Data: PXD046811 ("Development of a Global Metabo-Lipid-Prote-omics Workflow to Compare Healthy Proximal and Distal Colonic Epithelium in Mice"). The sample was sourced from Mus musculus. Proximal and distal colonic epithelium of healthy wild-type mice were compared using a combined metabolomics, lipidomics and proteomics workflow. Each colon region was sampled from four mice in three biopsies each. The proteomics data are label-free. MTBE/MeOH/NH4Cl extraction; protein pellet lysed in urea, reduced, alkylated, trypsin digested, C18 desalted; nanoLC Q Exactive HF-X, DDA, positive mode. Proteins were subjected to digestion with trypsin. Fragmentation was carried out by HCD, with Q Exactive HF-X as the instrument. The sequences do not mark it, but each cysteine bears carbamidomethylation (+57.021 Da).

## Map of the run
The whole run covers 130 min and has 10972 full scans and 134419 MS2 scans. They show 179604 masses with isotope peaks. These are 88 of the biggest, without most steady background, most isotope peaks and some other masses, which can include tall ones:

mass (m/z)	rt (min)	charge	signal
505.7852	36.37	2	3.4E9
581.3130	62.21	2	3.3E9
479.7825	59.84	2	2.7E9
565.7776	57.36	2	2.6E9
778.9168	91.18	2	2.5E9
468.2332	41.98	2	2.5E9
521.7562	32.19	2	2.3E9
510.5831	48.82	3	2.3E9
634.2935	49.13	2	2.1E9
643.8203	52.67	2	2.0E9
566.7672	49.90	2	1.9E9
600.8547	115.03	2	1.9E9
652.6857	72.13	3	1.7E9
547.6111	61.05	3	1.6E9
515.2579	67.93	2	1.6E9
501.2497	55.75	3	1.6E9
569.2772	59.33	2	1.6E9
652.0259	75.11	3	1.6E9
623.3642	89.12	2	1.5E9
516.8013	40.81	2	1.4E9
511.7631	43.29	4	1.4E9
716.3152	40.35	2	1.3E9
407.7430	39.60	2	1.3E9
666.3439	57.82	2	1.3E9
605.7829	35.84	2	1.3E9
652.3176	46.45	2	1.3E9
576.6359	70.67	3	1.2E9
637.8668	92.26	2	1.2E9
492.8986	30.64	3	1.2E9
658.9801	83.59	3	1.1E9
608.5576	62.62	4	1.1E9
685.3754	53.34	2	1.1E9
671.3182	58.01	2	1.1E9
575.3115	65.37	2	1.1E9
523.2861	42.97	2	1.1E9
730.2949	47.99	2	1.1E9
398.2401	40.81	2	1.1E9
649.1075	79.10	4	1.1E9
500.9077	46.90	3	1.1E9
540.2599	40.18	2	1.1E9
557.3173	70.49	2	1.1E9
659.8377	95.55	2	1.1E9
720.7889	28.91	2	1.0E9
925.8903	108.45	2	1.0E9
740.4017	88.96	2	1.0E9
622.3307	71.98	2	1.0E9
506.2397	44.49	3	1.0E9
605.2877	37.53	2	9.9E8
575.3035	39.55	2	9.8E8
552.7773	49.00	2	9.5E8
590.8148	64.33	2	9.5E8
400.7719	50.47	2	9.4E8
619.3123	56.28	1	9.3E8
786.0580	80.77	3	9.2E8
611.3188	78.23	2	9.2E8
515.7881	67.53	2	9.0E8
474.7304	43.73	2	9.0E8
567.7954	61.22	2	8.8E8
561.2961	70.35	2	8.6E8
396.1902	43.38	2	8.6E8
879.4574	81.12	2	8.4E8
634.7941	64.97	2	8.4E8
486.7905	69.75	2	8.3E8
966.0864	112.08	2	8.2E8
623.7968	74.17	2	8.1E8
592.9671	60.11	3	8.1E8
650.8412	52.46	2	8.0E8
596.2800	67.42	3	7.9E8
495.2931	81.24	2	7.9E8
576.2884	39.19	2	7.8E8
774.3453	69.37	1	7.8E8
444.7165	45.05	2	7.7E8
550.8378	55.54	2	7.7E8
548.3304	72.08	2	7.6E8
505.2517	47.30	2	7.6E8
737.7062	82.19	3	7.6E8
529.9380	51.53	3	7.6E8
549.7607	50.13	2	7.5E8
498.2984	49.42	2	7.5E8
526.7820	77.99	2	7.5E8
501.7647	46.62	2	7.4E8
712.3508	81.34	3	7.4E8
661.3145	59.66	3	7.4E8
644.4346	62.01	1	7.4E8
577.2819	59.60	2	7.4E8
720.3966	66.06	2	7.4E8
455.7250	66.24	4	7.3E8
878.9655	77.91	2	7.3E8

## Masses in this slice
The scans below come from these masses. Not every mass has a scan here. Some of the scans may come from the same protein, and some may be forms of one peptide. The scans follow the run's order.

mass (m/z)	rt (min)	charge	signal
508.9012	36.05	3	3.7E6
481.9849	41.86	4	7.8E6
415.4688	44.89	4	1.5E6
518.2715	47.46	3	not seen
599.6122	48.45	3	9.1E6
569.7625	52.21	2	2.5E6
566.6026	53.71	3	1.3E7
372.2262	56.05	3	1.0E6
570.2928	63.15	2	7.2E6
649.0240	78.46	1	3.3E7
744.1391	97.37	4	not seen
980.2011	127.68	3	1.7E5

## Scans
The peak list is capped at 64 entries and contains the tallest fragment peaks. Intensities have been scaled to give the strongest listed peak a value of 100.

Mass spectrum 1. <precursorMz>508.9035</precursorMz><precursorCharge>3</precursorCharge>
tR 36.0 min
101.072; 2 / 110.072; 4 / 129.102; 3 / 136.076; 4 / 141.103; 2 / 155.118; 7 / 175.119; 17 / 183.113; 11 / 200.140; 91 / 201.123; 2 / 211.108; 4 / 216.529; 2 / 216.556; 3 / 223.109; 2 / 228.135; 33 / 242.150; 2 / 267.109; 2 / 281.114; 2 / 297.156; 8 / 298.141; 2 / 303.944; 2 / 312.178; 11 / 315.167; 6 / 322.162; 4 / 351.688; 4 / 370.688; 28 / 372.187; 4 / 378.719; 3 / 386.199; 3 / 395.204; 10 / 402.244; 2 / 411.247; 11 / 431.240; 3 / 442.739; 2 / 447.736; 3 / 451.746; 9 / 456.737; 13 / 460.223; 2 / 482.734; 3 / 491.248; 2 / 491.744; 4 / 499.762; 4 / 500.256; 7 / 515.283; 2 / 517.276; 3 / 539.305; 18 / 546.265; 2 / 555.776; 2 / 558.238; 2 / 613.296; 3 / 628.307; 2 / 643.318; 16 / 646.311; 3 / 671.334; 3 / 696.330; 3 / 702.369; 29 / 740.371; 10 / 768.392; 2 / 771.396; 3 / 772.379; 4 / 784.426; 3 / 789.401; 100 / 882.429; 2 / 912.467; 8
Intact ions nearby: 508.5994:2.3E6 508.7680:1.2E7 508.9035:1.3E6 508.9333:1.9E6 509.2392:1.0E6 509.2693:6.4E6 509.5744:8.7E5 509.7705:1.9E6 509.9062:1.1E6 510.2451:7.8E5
Ions assigned: 129.102 [y1-H2O], 136.076 [imm Y], 555.776 [y9²⁺], 696.330 [y5], 882.429 [y7]
Proposed peptides: {"NGGGEVESVDYDRK": "60%"}
Protein: N-myc-interactor (Nmi, O35309), if the peptide is right

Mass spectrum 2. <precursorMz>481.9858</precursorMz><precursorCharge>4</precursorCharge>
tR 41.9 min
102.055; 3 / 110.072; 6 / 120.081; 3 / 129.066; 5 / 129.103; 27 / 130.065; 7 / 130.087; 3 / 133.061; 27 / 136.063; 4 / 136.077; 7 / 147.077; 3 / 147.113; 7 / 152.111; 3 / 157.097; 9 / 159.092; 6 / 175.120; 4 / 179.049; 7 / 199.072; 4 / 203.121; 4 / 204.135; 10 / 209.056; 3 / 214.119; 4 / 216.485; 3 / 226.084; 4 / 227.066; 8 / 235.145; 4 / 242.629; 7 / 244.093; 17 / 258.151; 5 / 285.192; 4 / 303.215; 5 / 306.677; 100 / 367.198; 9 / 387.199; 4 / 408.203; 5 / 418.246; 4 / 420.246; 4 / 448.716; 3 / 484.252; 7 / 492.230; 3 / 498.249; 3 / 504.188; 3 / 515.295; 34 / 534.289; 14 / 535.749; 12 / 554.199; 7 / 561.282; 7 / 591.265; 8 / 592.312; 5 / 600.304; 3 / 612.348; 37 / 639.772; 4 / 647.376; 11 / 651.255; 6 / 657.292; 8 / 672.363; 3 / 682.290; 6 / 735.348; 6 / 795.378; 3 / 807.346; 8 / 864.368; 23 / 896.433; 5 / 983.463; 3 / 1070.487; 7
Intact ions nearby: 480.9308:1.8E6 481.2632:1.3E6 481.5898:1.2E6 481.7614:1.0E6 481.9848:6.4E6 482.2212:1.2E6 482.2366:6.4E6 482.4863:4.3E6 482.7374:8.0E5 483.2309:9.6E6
Ions assigned: 110.072 [imm H], 129.103 [y1-H2O], 130.087 [y1-NH3], 147.113 [y1], 152.111 [y2²⁺], 159.092 [imm W], 226.084 [b2-H2O], 227.066 [b2-NH3], 244.093 [b2], 258.151 [y4²⁺], 303.215 [y2], 306.677 [y5²⁺], 418.246 [y3], 448.716 [y7-NH3²⁺], 515.295 [y4], 554.199 [int(HDWD)], 561.282 [y14³⁺], 591.265 [b10-NH3²⁺], 612.348 [y5], 657.292 [b11²⁺], 896.433 [y7-NH3]
Proposed peptides: {"DQSSTLKHDWDPPDRK": "90%"}
Protein: Sorbin and SH3 domain-containing protein 2 (Sorbs2, Q3UTJ2)
Probably co-isolated: VGGVFHSTC [z=2] - 157.097 [b2], 179.049 [y1], 214.119 [b3], 504.188 [y4], 651.255 [y5], 807.346 [y7], 864.368 [y8]

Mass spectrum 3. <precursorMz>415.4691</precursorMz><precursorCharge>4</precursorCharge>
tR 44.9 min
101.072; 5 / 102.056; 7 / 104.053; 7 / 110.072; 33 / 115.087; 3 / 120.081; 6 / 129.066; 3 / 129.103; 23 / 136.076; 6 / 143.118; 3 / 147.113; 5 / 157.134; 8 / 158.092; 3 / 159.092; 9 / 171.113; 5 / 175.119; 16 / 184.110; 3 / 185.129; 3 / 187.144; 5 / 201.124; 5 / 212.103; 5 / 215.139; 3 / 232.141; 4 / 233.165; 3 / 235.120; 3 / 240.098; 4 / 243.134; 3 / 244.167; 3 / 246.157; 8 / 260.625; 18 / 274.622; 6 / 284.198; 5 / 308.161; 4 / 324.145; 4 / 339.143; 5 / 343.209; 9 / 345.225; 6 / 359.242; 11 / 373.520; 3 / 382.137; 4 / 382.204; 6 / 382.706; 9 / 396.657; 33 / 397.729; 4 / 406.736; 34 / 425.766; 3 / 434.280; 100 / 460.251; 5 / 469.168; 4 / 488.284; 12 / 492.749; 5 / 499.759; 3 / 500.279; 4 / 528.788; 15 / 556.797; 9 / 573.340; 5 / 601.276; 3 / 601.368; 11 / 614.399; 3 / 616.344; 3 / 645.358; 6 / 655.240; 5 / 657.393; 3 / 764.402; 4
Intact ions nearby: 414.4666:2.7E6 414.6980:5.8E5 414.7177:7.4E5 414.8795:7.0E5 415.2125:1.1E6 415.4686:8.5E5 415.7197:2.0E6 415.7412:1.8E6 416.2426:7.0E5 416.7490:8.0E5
Ions assigned: 102.056 [imm E], 110.072 [imm H], 158.092 [y1-NH3], 159.092 [imm W], 175.119 [y1], 274.622 [b4²⁺], 324.145 [b2], 339.143 [b5²⁺], 345.225 [y3], 382.137 [int(HED)], 396.657 [b6²⁺], 425.766 [y8-NH3²⁺], 434.280 [y8²⁺], 469.168 [int(SHED)], 614.399 [y6]
Proposed peptides: {"HWSHEDPRVVAAVR": "99%"}
Protein: Protein NipSnap homolog 3B (Nipsnap3b, Q9CQE1)

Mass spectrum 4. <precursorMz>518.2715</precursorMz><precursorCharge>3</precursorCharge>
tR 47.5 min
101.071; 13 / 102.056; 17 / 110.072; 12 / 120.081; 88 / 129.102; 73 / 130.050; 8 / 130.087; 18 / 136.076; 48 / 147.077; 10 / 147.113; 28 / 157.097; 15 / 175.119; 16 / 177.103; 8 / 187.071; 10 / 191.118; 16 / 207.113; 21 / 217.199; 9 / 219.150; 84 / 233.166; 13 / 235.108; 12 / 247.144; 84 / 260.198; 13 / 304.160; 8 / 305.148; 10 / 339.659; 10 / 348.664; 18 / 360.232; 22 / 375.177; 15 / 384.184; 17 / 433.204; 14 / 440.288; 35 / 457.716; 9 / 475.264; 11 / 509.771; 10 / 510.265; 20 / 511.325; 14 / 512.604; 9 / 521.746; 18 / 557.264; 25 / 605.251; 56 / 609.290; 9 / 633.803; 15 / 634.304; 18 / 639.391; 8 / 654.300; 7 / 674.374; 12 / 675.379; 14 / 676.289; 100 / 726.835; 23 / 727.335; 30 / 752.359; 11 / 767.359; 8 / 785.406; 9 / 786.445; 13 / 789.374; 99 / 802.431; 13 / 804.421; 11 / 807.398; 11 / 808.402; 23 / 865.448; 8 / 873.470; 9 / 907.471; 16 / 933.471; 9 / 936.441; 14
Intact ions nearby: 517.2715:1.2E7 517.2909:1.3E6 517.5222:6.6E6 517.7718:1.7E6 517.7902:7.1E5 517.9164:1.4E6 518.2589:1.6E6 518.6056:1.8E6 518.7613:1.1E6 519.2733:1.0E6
Ions assigned: 101.071 [imm Q], 102.056 [imm E], 110.072 [imm H], 120.081 [imm F], 129.102 [y1-H2O], 130.087 [y1-NH3], 147.113 [y1], 305.148 [b4²⁺], 339.659 [b5-H2O²⁺], 348.664 [b5²⁺], 375.177 [b6-H2O²⁺], 384.184 [b6²⁺], 440.288 [y4], 457.716 [b7²⁺], 511.325 [y5], 521.746 [b8²⁺], 557.264 [b9²⁺], 609.290 [b4], 639.391 [y6], 767.359 [b6], 786.445 [y7]
Proposed peptides: {"WREHSAFQAPPVK": "99%"}
Protein: Translocating chain-associated membrane protein 1 (Tram1, Q91V04)
Probably co-isolated: VGEGFEEETVDGRK [z=3] - 157.097 [b2], 360.232 [y3], 475.264 [y4], 675.379 [y6], 804.421 [y7], 933.471 [y8]

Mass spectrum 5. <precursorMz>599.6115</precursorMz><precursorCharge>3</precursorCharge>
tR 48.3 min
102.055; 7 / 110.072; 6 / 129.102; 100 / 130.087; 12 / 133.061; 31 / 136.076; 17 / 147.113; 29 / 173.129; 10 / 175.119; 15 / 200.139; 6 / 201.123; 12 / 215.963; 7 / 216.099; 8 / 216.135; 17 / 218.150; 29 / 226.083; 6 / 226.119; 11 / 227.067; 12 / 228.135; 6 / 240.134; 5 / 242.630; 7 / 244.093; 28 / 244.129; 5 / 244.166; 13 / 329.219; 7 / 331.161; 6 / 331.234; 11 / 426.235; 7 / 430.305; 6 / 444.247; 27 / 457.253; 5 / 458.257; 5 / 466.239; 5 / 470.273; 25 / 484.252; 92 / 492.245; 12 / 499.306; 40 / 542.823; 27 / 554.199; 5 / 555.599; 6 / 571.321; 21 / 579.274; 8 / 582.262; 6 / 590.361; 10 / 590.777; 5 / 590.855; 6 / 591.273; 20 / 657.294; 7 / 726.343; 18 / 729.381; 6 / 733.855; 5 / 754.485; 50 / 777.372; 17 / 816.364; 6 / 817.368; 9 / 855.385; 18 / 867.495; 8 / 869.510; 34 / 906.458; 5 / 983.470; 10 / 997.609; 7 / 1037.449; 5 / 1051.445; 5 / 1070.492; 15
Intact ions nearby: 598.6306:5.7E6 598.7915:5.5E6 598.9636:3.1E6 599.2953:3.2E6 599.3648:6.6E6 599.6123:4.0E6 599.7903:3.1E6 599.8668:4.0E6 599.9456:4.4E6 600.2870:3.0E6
Compared with scan 2, the neutral mass is about 128.10 Da lighter. Recurring here: scan 2's b2 and b11²⁺. Moved by the same mass, divided by the ion's charge: scan 2's y2 to 175.119 (y1 here), y5 to 484.252 (y4 here), y5²⁺ to 242.630 (y4²⁺ here).
Ions assigned: 110.072 [imm H], 175.119 [y1], 216.099 [a2], 226.083 [b2-H2O], 227.067 [b2-NH3], 242.630 [y4²⁺], 244.093 [b2], 466.239 [y4-H2O], 484.252 [y4], 554.199 [int(HDWD)], 590.777 [b10-H2O²⁺], 657.294 [b11²⁺], 733.855 [y12²⁺], 777.372 [y13²⁺], 1037.449 [y8]
Proposed peptides: {"DQSSTLKHDWDPPDR": "90%"}
Protein: Sorbin and SH3 domain-containing protein 2 (Sorbs2, Q3UTJ2)
Probably co-isolated: LSKDPNIVIAK [z=2] - 147.113 [y1], 201.123 [b2], 218.150 [y2], 329.219 [b3], 331.234 [y3], 430.305 [y4], 444.247 [b4], 754.485 [y7], 867.495 [b8], 869.510 [y8], 997.609 [y9]

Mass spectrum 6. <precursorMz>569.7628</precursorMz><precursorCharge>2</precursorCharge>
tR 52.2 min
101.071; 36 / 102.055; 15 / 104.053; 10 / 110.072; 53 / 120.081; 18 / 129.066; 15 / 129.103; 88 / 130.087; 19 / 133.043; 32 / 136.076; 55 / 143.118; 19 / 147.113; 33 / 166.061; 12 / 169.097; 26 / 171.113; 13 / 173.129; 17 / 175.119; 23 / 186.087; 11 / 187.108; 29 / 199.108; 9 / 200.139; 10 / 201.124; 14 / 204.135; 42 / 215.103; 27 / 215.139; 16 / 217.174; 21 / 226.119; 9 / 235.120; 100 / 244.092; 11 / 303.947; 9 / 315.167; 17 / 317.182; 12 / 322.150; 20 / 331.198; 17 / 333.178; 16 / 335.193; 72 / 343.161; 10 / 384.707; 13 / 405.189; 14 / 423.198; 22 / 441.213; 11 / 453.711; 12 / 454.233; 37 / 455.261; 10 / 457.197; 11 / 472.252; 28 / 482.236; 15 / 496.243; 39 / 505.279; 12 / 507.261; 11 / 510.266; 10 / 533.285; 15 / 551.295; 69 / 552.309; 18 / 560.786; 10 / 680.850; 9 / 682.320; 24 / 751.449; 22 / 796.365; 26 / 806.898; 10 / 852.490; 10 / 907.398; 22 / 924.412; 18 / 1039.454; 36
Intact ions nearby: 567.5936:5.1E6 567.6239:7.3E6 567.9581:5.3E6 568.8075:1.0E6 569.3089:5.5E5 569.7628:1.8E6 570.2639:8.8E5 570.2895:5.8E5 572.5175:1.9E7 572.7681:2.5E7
Ions assigned: 101.071 [imm Q], 102.055 [imm E], 129.103 [y1-H2O], 130.087 [y1-NH3], 136.076 [imm Y], 147.113 [y1], 187.108 [a2], 204.135 [y2], 215.103 [b2], 315.167 [a3], 333.178 [y3], 343.161 [b3], 453.711 [y7-H2O²⁺], 457.197 [b4], 496.243 [y4], 682.320 [y5], 796.365 [y6], 907.398 [y7-NH3], 924.412 [y7], 1039.454 [y8]
Proposed peptides: {"VDQNWYEGK": "99%"}
Protein: Sorbin and SH3 domain-containing protein 2 (Sorbs2, Q3UTJ2)

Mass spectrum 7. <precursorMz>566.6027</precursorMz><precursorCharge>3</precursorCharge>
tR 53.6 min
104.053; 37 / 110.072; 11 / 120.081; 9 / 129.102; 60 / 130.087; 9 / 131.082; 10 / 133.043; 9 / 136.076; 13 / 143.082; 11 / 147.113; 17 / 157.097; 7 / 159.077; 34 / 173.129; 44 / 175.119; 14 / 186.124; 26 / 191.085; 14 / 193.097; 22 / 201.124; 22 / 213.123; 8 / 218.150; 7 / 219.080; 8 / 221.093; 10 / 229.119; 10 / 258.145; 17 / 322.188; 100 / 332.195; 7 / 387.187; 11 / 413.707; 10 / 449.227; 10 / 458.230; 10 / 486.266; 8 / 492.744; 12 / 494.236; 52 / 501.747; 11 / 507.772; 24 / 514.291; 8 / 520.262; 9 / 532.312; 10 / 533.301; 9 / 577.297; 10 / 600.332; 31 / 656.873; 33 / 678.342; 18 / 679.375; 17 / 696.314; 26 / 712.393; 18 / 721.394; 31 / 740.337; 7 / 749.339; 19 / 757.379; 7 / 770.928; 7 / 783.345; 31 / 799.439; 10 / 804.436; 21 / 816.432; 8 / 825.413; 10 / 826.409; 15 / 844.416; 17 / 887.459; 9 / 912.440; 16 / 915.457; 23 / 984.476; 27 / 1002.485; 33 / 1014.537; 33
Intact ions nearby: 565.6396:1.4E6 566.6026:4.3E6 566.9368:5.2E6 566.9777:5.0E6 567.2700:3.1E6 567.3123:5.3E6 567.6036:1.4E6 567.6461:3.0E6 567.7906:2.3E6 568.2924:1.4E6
Ions assigned: 104.053 [imm M], 120.081 [imm F], 131.082 [int(SA-CO)], 159.077 [int(SA)], 173.129 [a2], 175.119 [y1], 191.085 [int(SM-CO)], 201.124 [b2], 219.080 [int(SM)], 322.188 [y2], 413.707 [b8-H2O²⁺], 449.227 [b9-H2O²⁺], 458.230 [b9²⁺], 486.266 [b4], 492.744 [b10-H2O²⁺], 494.236 [y4], 501.747 [b10²⁺], 696.314 [y6], 740.337 [y14-H2O²⁺], 749.339 [y14²⁺], 757.379 [b7], 783.345 [y7], 826.409 [b8-H2O], 844.416 [b8], 887.459 [a9], 915.457 [b9], 984.476 [b10-H2O], 1002.485 [b10]
Proposed peptides: {"SLERPSSSASMAGDFR": "99%"}
Protein: Sorbin and SH3 domain-containing protein 2 (Sorbs2, Q3UTJ2)
Probably co-isolated: GYSFTTTAER [z=2] - 221.093 [b2], 577.297 [y5], 678.342 [y6], 825.413 [y7], 912.440 [y8]

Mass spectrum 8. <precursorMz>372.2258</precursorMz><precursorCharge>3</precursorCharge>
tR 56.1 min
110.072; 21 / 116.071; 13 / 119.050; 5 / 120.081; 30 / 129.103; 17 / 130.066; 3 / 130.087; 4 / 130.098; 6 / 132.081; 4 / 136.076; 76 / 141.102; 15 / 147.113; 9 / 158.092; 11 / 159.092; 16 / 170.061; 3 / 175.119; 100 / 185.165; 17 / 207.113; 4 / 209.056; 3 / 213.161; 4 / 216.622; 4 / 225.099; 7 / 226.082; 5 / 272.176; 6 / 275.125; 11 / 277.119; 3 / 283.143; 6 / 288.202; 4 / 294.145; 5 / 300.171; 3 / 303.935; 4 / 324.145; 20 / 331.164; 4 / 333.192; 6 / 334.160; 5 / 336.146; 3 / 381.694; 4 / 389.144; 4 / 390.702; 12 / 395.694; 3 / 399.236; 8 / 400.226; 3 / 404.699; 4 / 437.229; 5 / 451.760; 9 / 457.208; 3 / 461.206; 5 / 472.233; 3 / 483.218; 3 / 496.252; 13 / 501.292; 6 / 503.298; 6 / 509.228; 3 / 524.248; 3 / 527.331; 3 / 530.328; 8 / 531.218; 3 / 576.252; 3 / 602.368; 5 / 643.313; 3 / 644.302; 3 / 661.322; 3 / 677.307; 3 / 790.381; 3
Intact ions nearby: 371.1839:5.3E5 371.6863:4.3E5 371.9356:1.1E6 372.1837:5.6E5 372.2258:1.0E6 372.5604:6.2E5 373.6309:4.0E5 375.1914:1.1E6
Ions assigned: 129.103 [y1-H2O], 130.087 [y1-NH3], 147.113 [y1], 159.092 [imm W], 185.165 [a2], 213.161 [b2], 333.192 [y2], 451.760 [y8²⁺], 501.292 [y9²⁺], 503.298 [y4], 602.368 [y5]
Proposed peptides: {"IVGDKVAVWK": "90%"}
Protein: Immunity-related GTPase family M protein 1 (Irgm1, Q60766)

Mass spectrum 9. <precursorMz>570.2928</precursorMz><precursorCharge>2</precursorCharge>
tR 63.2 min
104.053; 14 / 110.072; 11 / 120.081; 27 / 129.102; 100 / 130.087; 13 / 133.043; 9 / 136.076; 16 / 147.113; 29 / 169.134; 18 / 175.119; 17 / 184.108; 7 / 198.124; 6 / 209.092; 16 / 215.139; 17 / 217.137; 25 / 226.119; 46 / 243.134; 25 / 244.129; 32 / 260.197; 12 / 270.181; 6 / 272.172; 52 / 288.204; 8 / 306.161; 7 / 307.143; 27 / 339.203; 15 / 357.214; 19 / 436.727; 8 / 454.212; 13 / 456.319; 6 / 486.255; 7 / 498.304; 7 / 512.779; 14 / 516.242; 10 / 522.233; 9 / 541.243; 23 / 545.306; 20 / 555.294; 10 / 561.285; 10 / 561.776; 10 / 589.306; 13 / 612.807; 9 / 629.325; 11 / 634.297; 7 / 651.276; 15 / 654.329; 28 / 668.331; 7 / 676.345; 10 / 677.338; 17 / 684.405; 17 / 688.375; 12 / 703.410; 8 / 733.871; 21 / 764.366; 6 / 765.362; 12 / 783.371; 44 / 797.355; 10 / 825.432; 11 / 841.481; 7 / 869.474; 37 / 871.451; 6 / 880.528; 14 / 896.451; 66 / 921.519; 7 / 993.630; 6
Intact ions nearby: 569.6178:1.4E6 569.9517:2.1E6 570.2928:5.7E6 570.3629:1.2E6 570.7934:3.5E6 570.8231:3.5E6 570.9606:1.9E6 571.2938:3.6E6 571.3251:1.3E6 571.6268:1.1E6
Ions assigned: 120.081 [imm F], 129.102 [y1-H2O], 130.087 [y1-NH3], 133.043 [imm C(cam)], 147.113 [y1], 226.119 [b2-H2O], 244.129 [b2], 307.143 [y2], 339.203 [b3-H2O], 357.214 [b3], 454.212 [y3], 486.255 [b4], 512.779 [y8²⁺], 541.243 [y4], 561.285 [parent-H2O²⁺], 561.776 [parent-NH3²⁺], 654.329 [y5], 765.362 [y6-H2O], 783.371 [y6], 896.451 [y7]
Proposed peptides: {"DKLELSFCK": "99%"}
Protein: N-myc-interactor (Nmi, O35309)

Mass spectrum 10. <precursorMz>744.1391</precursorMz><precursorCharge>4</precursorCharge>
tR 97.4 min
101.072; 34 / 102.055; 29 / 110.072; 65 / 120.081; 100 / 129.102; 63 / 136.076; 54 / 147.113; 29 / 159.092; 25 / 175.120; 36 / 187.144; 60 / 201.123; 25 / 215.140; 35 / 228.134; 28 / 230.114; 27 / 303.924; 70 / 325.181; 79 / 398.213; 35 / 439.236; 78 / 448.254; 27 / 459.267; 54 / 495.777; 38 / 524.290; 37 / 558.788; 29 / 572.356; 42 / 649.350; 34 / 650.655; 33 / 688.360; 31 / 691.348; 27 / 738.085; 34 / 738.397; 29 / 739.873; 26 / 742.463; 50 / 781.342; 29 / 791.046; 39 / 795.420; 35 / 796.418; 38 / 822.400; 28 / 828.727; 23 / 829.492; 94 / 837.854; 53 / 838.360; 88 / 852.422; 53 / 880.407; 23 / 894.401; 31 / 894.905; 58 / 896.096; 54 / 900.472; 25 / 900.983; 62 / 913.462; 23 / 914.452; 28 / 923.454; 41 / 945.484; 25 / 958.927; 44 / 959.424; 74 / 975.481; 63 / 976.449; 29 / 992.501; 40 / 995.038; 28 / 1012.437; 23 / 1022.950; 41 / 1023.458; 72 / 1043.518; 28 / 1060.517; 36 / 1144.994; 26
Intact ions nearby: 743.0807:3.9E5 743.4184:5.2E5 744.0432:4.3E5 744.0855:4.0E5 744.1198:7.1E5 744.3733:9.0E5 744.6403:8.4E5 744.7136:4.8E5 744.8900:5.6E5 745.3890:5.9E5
Ions assigned: 102.055 [imm E], 110.072 [imm H], 120.081 [imm F], 136.076 [imm Y], 175.120 [y1], 325.181 [b6²⁺], 439.236 [b8²⁺], 495.777 [b9²⁺], 524.290 [b10²⁺], 649.350 [b6], 691.348 [b13-NH3²⁺], 739.873 [parent-NH3⁴⁺], 822.400 [y7], 923.454 [y8], 992.501 [y18²⁺], 1060.517 [y9]
Proposed peptides: {"RAVNAHVELGYSTLVGVFHTEYGALNR": "90%"}
Protein: Protein NipSnap homolog 3B (Nipsnap3b, Q9CQE1)

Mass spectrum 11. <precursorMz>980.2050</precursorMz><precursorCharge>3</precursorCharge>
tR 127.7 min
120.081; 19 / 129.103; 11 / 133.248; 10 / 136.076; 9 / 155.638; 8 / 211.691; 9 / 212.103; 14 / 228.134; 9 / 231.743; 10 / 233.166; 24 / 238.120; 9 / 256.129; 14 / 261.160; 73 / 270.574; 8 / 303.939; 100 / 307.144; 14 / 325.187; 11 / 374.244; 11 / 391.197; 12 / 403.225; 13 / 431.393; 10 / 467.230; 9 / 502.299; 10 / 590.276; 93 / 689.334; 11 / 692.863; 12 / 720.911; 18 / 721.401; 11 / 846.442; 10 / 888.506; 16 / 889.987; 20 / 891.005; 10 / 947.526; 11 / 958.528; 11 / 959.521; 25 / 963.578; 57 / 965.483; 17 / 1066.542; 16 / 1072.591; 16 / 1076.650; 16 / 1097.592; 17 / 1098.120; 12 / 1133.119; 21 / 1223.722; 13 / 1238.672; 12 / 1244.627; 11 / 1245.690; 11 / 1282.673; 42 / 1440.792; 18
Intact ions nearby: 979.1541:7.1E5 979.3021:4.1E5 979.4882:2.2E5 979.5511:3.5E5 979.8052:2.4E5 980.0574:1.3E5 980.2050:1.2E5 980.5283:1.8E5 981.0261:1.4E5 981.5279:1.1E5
Ions assigned: 120.081 [imm F], 129.103 [y1-H2O], 136.076 [imm Y], 233.166 [a2], 261.160 [b2], 307.144 [y2], 325.187 [int(IPN)], 374.244 [b3], 590.276 [y4], 1066.542 [y8]
Proposed peptides: {"FLIPNLAFIDKQEVEITYLVPWCK picked at isotope +2": "45%", "FLIPN[Deamidated]LAFIDKQEVEITYLVPWCK picked at isotope +1": "35%", "FLIPNLAFIDKQ[Deamidated]EVEITYLVPWCK picked at isotope +1": "10%"}
Protein: Protein NipSnap homolog 3B (Nipsnap3b, Q9CQE1)

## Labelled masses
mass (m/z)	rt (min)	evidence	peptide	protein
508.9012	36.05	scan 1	NGGGEVESVDYDRK (uncertain)	Nmi, if the peptide is right
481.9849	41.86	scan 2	DQSSTLKHDWDPPDRK	Sorbs2
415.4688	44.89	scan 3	HWSHEDPRVVAAVR	Nipsnap3b
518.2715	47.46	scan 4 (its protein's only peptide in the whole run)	WREHSAFQAPPVK	Tram1 (rests on one peptide)
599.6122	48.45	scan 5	DQSSTLKHDWDPPDR	Sorbs2
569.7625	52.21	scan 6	VDQNWYEGK	Sorbs2
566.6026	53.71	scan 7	SLERPSSSASMAGDFR	Sorbs2
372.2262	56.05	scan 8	IVGDKVAVWK	Irgm1
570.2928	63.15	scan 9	DKLELSFCK	Nmi
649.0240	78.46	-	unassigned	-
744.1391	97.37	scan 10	RAVNAHVELGYSTLVGVFHTEYGALNR	Nipsnap3b
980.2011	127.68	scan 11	FLIPNLAFIDKQEVEITYLVPWCK picked at isotope +2 (uncertain)	Nipsnap3b

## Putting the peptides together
- Scans 2, 5, 6 and 7: 4 peptides of Sorbin and SH3 domain-containing protein 2 (Sorbs2, Q3UTJ2). These scans cover residues 264-279, 319-334 and 1051-1059 of its 1180 residues.
- Scans 3, 10 and 11: 3 peptides of Protein NipSnap homolog 3B (Nipsnap3b, Q9CQE1). These scans cover residues 113-136, 167-193 and 211-224 of its 247 residues.